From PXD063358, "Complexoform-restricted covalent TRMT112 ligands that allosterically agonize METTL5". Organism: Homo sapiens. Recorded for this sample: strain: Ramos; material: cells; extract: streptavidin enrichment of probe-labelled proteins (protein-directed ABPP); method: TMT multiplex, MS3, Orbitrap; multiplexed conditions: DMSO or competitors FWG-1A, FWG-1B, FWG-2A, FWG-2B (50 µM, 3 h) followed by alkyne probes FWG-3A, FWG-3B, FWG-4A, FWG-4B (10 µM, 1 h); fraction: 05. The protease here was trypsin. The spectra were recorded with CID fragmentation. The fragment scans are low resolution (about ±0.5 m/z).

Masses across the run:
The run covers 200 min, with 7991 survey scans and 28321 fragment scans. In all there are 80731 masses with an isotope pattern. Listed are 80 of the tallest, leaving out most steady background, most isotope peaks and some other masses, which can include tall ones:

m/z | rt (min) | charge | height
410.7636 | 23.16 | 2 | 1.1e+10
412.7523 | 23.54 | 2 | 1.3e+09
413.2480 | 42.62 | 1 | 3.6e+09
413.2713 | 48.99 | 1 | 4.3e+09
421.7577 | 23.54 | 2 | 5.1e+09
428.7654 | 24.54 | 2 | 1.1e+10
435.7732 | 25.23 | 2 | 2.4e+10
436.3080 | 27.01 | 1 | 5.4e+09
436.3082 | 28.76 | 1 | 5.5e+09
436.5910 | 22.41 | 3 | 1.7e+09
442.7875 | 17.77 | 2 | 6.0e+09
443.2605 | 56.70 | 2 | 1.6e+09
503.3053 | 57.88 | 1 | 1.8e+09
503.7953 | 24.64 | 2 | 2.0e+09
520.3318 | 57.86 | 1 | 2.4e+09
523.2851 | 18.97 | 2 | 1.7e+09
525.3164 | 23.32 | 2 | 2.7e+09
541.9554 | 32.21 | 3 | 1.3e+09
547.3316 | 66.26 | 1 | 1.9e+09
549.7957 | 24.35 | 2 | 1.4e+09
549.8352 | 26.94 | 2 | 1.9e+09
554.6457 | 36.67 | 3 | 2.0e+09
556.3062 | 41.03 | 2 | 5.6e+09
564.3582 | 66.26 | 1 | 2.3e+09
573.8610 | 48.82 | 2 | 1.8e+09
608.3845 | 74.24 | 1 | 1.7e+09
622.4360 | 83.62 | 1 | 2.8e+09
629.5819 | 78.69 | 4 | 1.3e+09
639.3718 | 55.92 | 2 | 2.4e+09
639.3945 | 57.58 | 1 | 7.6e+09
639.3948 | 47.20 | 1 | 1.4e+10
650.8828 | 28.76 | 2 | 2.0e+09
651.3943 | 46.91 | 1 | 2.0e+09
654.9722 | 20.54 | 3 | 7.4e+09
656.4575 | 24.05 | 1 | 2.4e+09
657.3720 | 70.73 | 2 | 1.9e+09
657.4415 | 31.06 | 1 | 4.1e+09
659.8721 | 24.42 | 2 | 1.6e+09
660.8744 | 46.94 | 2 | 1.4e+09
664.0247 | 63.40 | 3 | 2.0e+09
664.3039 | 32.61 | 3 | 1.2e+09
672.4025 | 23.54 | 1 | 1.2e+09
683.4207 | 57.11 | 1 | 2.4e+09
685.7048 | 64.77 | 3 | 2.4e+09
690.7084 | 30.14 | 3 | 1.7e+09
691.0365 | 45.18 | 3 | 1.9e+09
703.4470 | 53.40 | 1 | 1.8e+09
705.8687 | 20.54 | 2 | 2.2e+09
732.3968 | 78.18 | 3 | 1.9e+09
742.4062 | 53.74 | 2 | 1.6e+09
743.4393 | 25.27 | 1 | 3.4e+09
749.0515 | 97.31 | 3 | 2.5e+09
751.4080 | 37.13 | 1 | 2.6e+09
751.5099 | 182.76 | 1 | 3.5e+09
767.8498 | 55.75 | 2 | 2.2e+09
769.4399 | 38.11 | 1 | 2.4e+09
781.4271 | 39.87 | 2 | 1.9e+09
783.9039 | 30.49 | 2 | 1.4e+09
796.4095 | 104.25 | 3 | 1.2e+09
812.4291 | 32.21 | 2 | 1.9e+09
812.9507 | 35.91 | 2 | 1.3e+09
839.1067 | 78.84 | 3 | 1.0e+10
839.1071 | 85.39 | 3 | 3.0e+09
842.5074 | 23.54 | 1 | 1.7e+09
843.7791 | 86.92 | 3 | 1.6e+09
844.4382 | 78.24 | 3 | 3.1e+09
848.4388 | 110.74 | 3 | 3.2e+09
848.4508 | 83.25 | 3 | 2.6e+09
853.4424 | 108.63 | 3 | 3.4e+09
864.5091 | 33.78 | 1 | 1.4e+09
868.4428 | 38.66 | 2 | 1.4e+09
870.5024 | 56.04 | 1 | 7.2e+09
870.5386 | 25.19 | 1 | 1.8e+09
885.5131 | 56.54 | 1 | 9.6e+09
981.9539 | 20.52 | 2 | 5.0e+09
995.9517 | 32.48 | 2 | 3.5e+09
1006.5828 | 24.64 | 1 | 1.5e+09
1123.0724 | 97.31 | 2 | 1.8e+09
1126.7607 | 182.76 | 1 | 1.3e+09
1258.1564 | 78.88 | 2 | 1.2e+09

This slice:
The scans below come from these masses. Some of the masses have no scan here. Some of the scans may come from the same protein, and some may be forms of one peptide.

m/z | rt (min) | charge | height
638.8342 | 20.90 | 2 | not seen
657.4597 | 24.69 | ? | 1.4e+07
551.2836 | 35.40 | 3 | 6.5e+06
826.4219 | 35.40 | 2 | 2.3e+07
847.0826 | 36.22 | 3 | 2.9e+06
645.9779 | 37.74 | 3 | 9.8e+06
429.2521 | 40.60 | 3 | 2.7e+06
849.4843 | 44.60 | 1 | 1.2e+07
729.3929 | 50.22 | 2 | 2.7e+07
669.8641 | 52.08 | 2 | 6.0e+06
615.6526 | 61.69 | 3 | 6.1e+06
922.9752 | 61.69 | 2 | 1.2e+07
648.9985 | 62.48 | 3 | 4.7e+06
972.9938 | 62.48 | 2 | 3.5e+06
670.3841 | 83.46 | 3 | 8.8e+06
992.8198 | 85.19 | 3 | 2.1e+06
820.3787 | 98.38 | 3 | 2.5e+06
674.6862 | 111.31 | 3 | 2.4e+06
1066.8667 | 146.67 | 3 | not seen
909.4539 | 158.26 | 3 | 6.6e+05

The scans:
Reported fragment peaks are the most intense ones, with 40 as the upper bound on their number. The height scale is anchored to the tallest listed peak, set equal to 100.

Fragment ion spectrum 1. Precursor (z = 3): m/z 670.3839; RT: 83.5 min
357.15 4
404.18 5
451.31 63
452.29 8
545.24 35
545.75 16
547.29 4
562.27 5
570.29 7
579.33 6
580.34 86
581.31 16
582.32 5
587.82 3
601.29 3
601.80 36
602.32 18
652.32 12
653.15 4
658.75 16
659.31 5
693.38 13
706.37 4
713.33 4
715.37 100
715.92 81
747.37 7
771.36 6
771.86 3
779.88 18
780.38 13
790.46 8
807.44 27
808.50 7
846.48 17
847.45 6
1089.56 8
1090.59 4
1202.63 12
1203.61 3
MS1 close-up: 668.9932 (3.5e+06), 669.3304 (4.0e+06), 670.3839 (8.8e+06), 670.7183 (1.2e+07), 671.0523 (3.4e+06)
Top candidate: (+304.21)-EIAEVNEINLEK(+304.21)
Reliability: 99%
Ion assignments: 715.37 b10 2+ | 580.34 y2 | 451.31 y1 | 601.80 b8 2+ | 545.24 b7 2+ | 807.44 y4 | 846.48 b5 | 581.31 y2 M+1 | 658.75 b9 2+ | 693.38 y3 | 780.38 b11 2+ | 1202.63 b8 | 790.46 y4-NH3 | 452.29 y1 M+1 | 1089.56 b7 | 808.50 y4 M+1 | 747.37 b4 | 847.45 b5 M+1 | 562.27 y2-H2O | 404.18 y4 2+ | 547.29 b2 | 1090.59 b7 M+1 | 706.37 b10-H2O 2+ | 1203.61 b8 M+1

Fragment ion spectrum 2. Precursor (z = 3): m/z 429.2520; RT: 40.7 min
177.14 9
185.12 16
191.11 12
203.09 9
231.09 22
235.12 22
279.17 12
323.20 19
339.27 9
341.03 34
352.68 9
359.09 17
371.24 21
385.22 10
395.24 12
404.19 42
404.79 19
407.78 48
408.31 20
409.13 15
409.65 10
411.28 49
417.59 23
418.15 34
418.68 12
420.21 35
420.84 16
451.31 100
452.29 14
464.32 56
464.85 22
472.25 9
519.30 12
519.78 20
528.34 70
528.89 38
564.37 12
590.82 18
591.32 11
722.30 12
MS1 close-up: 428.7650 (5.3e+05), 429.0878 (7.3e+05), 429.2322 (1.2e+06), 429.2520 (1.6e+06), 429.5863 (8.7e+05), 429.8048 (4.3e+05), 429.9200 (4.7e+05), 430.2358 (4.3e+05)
Top candidate: DDQIHILK(+304.21)
Reliability: 99%
Ion assignments: 451.31 y1 | 528.34 y6 2+ | 464.32 y5 2+ | 407.78 y4 2+ | 418.15 b7 2+ | 341.03 b3-H2O | 231.09 b2 | 359.09 b3 | 452.29 y1 M+1 | 564.37 y2 | 722.30 b6 | 472.25 b4 | 203.09 a2 | 352.68 b6-H2O 2+ or y6 3+ | 339.27 y3 2+

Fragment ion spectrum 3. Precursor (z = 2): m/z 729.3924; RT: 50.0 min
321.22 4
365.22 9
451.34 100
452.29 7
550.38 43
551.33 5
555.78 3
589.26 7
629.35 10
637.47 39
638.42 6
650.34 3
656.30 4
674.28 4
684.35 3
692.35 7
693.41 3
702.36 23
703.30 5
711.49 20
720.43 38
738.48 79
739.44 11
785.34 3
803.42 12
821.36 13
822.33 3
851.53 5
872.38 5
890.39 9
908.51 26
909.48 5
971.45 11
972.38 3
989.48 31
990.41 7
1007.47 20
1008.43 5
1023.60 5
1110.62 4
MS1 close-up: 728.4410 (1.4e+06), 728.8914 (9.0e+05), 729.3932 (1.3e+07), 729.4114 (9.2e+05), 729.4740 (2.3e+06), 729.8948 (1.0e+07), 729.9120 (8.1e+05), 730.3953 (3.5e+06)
Top candidate: EAFSDGITSVK(+304.21)
Reliability: 99%
Ion assignments: 451.34 y1 | 738.48 y4 | 550.38 y2 | 637.47 y3 | 720.43 parent-H2O 2+ | 989.48 b10-H2O | 908.51 y6 or b9 | 702.36 b7-H2O | 1007.47 b10 | 821.36 b8 | 803.42 b8-H2O | 739.44 y4 M+1 | 629.35 y9 2+ | 890.39 b9-H2O | 990.41 b10-H2O M+1 | 589.26 b6-H2O | 692.35 a7 | 452.29 y1 M+1 | 638.42 y3 M+1 | 551.33 y2 M+1 | 1008.43 b10 M+1 | 1023.60 y7 | 851.53 y5 | 703.30 b7-H2O M+1 | 1110.62 y8 | 555.78 y8 2+ | 822.33 b8 M+1

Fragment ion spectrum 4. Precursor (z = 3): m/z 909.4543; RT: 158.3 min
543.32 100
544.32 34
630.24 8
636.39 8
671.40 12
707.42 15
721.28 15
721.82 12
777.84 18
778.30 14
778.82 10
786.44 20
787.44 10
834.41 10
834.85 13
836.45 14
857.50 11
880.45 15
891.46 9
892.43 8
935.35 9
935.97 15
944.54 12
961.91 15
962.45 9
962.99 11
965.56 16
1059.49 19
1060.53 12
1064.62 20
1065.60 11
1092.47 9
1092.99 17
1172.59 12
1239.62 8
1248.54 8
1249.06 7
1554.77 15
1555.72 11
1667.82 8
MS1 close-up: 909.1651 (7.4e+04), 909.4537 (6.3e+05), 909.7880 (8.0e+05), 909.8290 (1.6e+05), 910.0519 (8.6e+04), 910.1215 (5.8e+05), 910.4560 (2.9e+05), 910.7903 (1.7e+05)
Top candidate: (+304.21)-LAFAEEVM(+15.99)DDILDSADQPLTGR
Reliability: 99%
Ion assignments: 543.32 y5 | 544.32 y5 M+1 | 786.44 y7 | 1064.62 b7 | 1059.49 y10 | 777.84 b11 2+ | 1092.99 b17 2+ | 965.56 b6 | 1554.77 b11 | 961.91 b15-H2O 2+ | 707.42 b4 | 836.45 b5 | 834.85 b12 2+ | 944.54 y9 | 1172.59 y11 | 1060.53 y10 M+1 | 671.40 y6 | 1555.72 b11 M+1 | 1065.60 b7 M+1 | 857.50 y8 | 787.44 y7 M+1 | 935.35 b14 2+ | 1667.82 b12 | 1248.54 b20 2+ | 636.39 b3

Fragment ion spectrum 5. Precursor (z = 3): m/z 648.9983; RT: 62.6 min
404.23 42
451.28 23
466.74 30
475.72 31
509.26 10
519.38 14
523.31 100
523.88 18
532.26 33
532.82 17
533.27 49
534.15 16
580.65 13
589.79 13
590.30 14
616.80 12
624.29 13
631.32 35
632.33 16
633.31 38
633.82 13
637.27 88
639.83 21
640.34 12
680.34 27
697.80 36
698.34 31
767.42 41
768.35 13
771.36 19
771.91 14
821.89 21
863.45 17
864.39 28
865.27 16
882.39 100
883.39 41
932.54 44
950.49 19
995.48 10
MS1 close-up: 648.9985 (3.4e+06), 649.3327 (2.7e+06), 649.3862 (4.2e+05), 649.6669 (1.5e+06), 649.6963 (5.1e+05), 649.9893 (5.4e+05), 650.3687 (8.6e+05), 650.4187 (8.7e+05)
Top candidate: (+304.21)-TLQTDSIDSFETQR
Reliability: 99%
Ion assignments: 523.31 b7-H2O 2+ | 882.39 y7 | 533.27 y4 | 932.54 b6-H2O | 404.23 y3 | 883.39 y7 M+1 | 767.42 y6 | 633.31 b9 2+ | 532.26 b7 2+ | 864.39 y7-H2O | 680.34 y5 | 821.89 b12 2+ | 771.36 b11 2+ | 950.49 b6 | 863.45 b5 | 865.27 y7-H2O M+1 | 534.15 y4 M+1 | 519.38 b2 | 624.29 b9-H2O 2+ | 589.79 b8 2+ | 768.35 y6 M+1 | 995.48 y8

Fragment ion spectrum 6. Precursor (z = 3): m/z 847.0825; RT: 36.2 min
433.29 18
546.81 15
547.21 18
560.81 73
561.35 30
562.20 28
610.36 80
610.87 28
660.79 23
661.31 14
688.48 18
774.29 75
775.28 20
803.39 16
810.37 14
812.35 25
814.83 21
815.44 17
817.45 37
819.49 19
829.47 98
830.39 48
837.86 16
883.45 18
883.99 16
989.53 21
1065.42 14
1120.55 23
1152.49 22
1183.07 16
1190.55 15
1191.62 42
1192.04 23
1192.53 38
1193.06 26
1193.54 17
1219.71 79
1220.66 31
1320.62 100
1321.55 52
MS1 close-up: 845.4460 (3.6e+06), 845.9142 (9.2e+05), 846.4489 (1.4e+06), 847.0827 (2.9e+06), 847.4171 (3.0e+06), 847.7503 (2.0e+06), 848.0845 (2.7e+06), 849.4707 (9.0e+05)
Top candidate: (+304.21)-ARPEAYQVPASYQPDEEER
Reliability: 99%
Ion assignments: 1320.62 y11 | 829.47 b5 | 610.36 b8 2+ | 1219.71 b8 | 774.29 y6 | 560.81 b7 2+ | 1321.55 y11 M+1 | 830.39 b5 M+1 | 1191.62 a8 | 1220.66 b8 M+1 | 562.20 y4 | 812.35 b5-NH3 | 660.79 y11 2+ | 1120.55 b7 | 1152.49 y9 | 989.53 b15 2+ | 775.28 y6 M+1 | 819.49 b12 2+ | 433.29 y3 | 883.45 b13 2+ | 1183.07 b18 2+ | 810.37 b12-H2O 2+ | 1065.42 y8

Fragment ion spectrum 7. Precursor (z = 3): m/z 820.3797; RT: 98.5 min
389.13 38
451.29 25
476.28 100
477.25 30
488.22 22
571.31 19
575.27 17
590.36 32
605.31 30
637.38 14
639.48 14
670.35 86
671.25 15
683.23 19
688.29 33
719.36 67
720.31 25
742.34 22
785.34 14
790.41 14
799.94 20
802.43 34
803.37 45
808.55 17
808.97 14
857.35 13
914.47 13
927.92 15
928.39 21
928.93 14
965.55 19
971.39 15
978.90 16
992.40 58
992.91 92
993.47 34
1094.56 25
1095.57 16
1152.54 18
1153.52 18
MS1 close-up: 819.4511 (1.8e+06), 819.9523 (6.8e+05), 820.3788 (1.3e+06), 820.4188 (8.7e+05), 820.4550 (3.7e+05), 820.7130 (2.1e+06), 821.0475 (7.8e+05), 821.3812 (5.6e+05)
Top candidate: (+304.21)-AVDEVFESC(+57.02)FNDHEPFGR
Reliability: 99%
Ion assignments: 476.28 y4 | 719.36 b4 | 992.40 b14 2+ | 590.36 b3 | 477.25 y4 M+1 | 605.31 y5 | 1094.56 b7 | 720.31 b4 M+1 | 742.34 y6 | 928.39 b13 2+ | 965.55 b6 | 683.23 y11 2+ | 1095.57 b7 M+1 | 971.39 y8 | 857.35 y7

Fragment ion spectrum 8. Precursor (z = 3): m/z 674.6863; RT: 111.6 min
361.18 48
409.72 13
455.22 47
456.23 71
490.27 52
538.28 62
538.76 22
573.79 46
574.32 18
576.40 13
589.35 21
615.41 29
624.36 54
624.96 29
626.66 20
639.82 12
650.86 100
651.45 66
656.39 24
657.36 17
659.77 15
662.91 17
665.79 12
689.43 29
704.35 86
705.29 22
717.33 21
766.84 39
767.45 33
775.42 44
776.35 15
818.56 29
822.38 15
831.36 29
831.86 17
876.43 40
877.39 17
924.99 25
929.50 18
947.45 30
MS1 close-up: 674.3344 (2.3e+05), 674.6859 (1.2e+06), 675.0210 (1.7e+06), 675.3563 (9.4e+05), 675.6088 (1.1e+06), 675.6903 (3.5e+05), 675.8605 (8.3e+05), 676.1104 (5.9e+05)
Top candidate: (+304.21)-LGTLEQEATADVEWR
Reliability: 99%
Ion assignments: 650.86 b10-H2O 2+ | 704.35 y5 | 538.28 b7 2+ | 624.36 b9 2+ | 490.27 y3 | 361.18 y2 | 573.79 b8 2+ | 775.42 y6 | 876.43 y7 | 766.84 b12 2+ | 947.45 y8 | 818.56 b5 | 689.43 b4 | 831.36 b13 2+ | 615.41 b9-H2O 2+ | 705.29 y5 M+1 | 589.35 y4 | 717.33 b11 2+ | 929.50 b6-NH3 or y8-H2O | 877.39 y7 M+1 | 659.77 b10 2+ | 776.35 y6 M+1 | 576.40 b3

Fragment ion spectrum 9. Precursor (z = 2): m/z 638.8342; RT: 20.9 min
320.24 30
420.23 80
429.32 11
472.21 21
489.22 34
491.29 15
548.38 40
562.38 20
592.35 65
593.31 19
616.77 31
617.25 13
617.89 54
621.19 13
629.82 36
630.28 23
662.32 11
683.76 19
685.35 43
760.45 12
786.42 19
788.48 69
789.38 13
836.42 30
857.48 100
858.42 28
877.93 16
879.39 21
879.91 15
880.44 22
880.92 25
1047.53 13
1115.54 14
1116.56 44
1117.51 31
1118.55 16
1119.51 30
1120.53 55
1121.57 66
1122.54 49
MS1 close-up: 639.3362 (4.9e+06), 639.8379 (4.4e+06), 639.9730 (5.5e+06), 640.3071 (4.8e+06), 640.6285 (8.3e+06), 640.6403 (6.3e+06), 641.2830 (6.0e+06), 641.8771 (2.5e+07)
Top candidate: (+304.21)-DATPVPC(+57.02)GR
Reliability: 95%
Ion assignments: 857.48 y8 | 420.23 b1 | 788.48 b5 | 592.35 b3 | 685.35 y6 | 629.82 parent-H2O 2+ | 489.22 y4 | 858.42 y8 M+1 | 472.21 y4-NH3 | 593.31 b3 M+1 | 786.42 y7 | 491.29 b2 | 789.38 b5 M+1 | 760.45 a5 | 429.32 y8 2+

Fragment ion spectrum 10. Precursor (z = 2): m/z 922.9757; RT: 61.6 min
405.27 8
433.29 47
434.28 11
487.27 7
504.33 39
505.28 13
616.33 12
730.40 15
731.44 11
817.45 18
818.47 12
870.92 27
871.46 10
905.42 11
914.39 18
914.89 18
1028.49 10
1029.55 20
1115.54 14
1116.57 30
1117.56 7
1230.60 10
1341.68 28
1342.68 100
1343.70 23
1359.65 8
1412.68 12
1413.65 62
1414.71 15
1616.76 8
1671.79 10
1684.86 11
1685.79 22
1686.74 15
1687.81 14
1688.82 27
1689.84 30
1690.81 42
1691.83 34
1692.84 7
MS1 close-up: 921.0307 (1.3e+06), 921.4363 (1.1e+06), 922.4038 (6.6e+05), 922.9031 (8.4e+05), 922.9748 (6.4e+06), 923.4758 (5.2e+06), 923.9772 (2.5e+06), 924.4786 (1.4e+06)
Top candidate: (+304.21)-QAPESPWEEQLAR
Reliability: 99%
Ion assignments: 433.29 b1 | 504.33 b2 | 1341.68 y11 | 817.45 b5 | 730.40 b4 | 1115.54 y9 | 505.28 b2 M+1 | 616.33 y5 | 818.47 b5 M+1 | 1412.68 y12 | 434.28 b1 M+1 | 1028.49 y8 | 405.27 a1

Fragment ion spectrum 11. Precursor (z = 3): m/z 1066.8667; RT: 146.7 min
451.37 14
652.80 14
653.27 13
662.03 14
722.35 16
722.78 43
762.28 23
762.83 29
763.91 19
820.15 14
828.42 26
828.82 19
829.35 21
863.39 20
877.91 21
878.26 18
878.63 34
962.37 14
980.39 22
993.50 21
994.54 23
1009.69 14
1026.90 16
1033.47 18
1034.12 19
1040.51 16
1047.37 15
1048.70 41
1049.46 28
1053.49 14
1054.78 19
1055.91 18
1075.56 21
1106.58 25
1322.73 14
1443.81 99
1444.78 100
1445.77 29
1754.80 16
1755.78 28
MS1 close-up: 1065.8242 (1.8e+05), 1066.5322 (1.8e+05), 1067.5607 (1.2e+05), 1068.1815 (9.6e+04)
Top candidate: (+304.21)-C(+57.02)LNTAELSESDMVPGTILVTEEELSR picked at isotope +1
Reliability: 90%
Ion assignments: 1444.78 y13 M+1 | 1443.81 y13 | 722.78 y13 2+ | 762.83 b11 2+ or y14-H2O 2+ | 828.42 y15-H2O 2+ or b12 2+ | 1106.58 b7 | 762.28 y6 | 993.50 b6 | 1075.56 y9 | 877.91 b13 2+ | 863.39 y7 | 1754.80 b13 | 662.03 b9 2+ | 962.37 y8 | 1053.49 b17-H2O 2+ or b17-NH3 2+ | 1322.73 b9

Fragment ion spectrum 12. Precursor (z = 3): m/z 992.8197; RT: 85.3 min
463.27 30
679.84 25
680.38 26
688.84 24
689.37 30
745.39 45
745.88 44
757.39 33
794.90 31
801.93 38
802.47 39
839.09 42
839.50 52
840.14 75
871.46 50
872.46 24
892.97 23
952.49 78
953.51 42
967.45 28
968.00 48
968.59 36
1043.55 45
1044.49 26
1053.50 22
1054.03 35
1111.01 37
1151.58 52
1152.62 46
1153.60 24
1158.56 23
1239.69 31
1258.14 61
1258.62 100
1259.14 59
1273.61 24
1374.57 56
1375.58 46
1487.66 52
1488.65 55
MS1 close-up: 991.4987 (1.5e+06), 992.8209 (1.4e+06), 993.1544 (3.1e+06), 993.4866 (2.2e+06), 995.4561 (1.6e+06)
Top candidate: (+304.21)-EVSYNALASHIISEDGDNPEVGEAR
Reliability: 90%
Ion assignments: 1374.57 y13 | 1488.65 y14 M+1 | 1487.66 y14 | 871.46 y8 | 1375.58 y13 M+1 | 1043.55 y10 | 745.39 b11 2+ | 801.93 b12 2+ | 1111.01 b18 2+ | 968.59 b6 | 757.39 y7 | 1239.69 b9 | 967.45 b15 2+ | 1044.49 y10 M+1 | 1273.61 b21 2+ | 688.84 b10 2+ | 872.46 y8 M+1 | 1158.56 y11 | 1053.50 b17 2+

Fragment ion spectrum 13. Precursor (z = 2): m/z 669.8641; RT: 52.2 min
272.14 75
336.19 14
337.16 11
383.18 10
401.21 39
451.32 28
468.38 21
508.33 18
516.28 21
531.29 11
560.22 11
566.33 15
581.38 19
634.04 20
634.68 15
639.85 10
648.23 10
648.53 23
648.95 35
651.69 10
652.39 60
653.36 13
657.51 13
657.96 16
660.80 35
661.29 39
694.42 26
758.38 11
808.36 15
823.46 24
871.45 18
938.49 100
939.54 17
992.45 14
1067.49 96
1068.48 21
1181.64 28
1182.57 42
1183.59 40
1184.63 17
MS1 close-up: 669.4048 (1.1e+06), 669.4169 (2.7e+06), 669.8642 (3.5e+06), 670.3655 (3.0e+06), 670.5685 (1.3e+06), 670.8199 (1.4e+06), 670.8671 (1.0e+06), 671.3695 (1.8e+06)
Top candidate: (+304.21)-YLLEDEPR
Reliability: 99%
Ion assignments: 938.49 b5 | 1067.49 b6 | 272.14 y2 | 401.21 y3 | 661.29 parent-H2O 2+ | 694.42 b3 | 823.46 b4 | 468.38 b1 | 1068.48 b6 M+1 | 516.28 y4 | 581.38 b2 | 871.45 y7 | 939.54 b5 M+1 | 758.38 y6 | 383.18 y3-H2O

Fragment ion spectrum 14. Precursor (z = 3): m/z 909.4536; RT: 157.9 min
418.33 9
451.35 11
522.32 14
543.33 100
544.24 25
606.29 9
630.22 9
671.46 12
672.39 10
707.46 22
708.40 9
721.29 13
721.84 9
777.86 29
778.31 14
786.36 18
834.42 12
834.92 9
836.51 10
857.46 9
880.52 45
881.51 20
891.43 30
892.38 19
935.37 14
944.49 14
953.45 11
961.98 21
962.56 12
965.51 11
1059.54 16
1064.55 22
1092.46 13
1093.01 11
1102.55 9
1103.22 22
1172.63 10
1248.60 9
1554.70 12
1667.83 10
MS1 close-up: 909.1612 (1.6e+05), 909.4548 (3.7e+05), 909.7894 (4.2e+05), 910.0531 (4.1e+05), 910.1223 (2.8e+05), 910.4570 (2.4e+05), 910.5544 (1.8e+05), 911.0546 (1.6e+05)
The same precursor as scan 4 and at about the same time. The peaks in common include scan 4's b20 2+, y5, y6, y7, y8, y9, y10 and y11.
Top candidate: (+304.21)-LAFAEEVM(+15.99)DDILDSADQPLTGR
Reliability: 99%
Ion assignments: 543.33 y5 | 777.86 b11 2+ | 544.24 y5 M+1 | 707.46 b4 | 1064.55 b7 | 961.98 b15-H2O 2+ | 786.36 y7 | 1059.54 y10 | 935.37 b14 2+ | 944.49 y9 | 1092.46 b17 2+ | 1554.70 b11 | 671.46 y6 | 834.42 b12 2+ | 965.51 b6 | 836.51 b5 | 1667.83 b12 | 1172.63 y11 | 418.33 b1 | 857.46 y8 | 1248.60 b20 2+ | 606.29 b8 2+ | 708.40 b4 M+1

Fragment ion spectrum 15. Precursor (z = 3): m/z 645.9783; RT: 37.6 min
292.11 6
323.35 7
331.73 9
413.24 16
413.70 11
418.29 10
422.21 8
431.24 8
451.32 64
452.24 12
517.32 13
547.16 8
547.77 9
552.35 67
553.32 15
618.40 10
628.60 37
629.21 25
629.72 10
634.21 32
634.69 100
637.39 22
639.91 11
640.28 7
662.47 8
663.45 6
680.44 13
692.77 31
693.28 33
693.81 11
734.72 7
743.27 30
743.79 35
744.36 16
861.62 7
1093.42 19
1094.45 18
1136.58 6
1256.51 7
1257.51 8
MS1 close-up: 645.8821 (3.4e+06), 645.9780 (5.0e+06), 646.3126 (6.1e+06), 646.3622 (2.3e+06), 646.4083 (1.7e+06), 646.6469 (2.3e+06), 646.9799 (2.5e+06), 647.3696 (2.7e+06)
Top candidate: M(+15.99)QQHFEFEYQTK(+304.21)
Reliability: 80%
Ion assignments: 552.35 y2 | 451.32 y1 | 628.60 b9 2+ | 743.79 b11 2+ | 693.28 b10 2+ | 1093.42 b8 | 553.32 y2 M+1 | 680.44 y3 | 452.24 y1 M+1 | 547.16 b8 2+ | 662.47 y3-H2O | 422.21 y4 2+ | 1256.51 b9 | 640.28 parent-H2O 3+

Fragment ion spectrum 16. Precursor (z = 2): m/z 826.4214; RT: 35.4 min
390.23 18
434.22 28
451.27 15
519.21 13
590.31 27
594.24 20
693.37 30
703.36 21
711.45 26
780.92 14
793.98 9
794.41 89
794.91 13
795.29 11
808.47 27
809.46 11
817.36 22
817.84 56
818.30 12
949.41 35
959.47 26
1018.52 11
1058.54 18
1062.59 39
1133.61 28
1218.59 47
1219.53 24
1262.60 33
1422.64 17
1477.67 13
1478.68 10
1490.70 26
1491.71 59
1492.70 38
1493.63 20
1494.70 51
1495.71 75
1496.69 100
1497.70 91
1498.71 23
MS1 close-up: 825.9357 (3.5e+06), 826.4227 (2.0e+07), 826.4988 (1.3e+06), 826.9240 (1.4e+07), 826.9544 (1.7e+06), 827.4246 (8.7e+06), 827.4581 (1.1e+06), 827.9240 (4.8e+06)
Top candidate: (+304.21)-EC(+57.02)VQQLAENTR
Reliability: 99%
Ion assignments: 817.84 parent-H2O 2+ | 1218.59 y10 | 1062.59 b6 | 949.41 b5 | 1262.60 b8 | 693.37 b3 | 1133.61 b7 | 434.22 b1 | 590.31 y5 | 959.47 y8 | 1219.53 y10 M+1 | 703.36 y6 | 594.24 b2 | 1058.54 y9 | 390.23 y3 | 1477.67 b10 | 519.21 y4 | 1478.68 b10 M+1

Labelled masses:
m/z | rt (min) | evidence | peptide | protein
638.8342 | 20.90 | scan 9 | (+304.21)-DATPVPC(+57.02)GR | POLRMT
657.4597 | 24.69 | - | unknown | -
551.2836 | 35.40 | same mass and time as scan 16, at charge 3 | (+304.21)-EC(+57.02)VQQLAENTR | SPTLC2
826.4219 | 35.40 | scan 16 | (+304.21)-EC(+57.02)VQQLAENTR | SPTLC2
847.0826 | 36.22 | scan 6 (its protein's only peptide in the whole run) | (+304.21)-ARPEAYQVPASYQPDEEER | RBCK1 (rests on one peptide)
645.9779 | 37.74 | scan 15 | M(+15.99)QQHFEFEYQTK(+304.21) (uncertain) | ASNS, if the peptide is right
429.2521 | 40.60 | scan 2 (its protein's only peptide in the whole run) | DDQIHILK(+304.21) | ALOX5 (rests on one peptide)
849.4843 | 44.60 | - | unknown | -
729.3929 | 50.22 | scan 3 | EAFSDGITSVK(+304.21) | ASNS
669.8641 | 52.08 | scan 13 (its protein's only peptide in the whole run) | (+304.21)-YLLEDEPR | RADX (rests on one peptide)
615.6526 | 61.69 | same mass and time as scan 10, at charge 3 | (+304.21)-QAPESPWEEQLAR | POLRMT
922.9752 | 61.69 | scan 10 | (+304.21)-QAPESPWEEQLAR | POLRMT
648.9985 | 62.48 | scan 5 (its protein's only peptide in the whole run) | (+304.21)-TLQTDSIDSFETQR | RB1 (rests on one peptide)
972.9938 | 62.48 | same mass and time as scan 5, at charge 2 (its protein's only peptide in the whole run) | (+304.21)-TLQTDSIDSFETQR | RB1 (rests on one peptide)
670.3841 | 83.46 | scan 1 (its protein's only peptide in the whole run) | (+304.21)-EIAEVNEINLEK(+304.21) | KNTC1 (rests on one peptide)
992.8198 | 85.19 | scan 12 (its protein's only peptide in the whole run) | (+304.21)-EVSYNALASHIISEDGDNPEVGEAR | PAXIP1 (rests on one peptide)
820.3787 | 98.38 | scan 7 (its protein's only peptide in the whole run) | (+304.21)-AVDEVFESC(+57.02)FNDHEPFGR | ATP23 (rests on one peptide)
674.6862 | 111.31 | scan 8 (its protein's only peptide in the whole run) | (+304.21)-LGTLEQEATADVEWR | IMP4 (rests on one peptide)
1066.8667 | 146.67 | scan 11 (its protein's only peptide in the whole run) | (+304.21)-C(+57.02)LNTAELSESDMVPGTILVTEEELSR picked at isotope +1 | TANGO6 (rests on one peptide)
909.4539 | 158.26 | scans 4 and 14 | (+304.21)-LAFAEEVM(+15.99)DDILDSADQPLTGR | POLRMT

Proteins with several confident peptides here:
- Scans 4, 9, 10 and 14: 3 peptides of DNA-directed RNA polymerase, mitochondrial (POLRMT, O00411). These scans cover residues 113-121, 181-193 and 861-882 of its 1230 residues.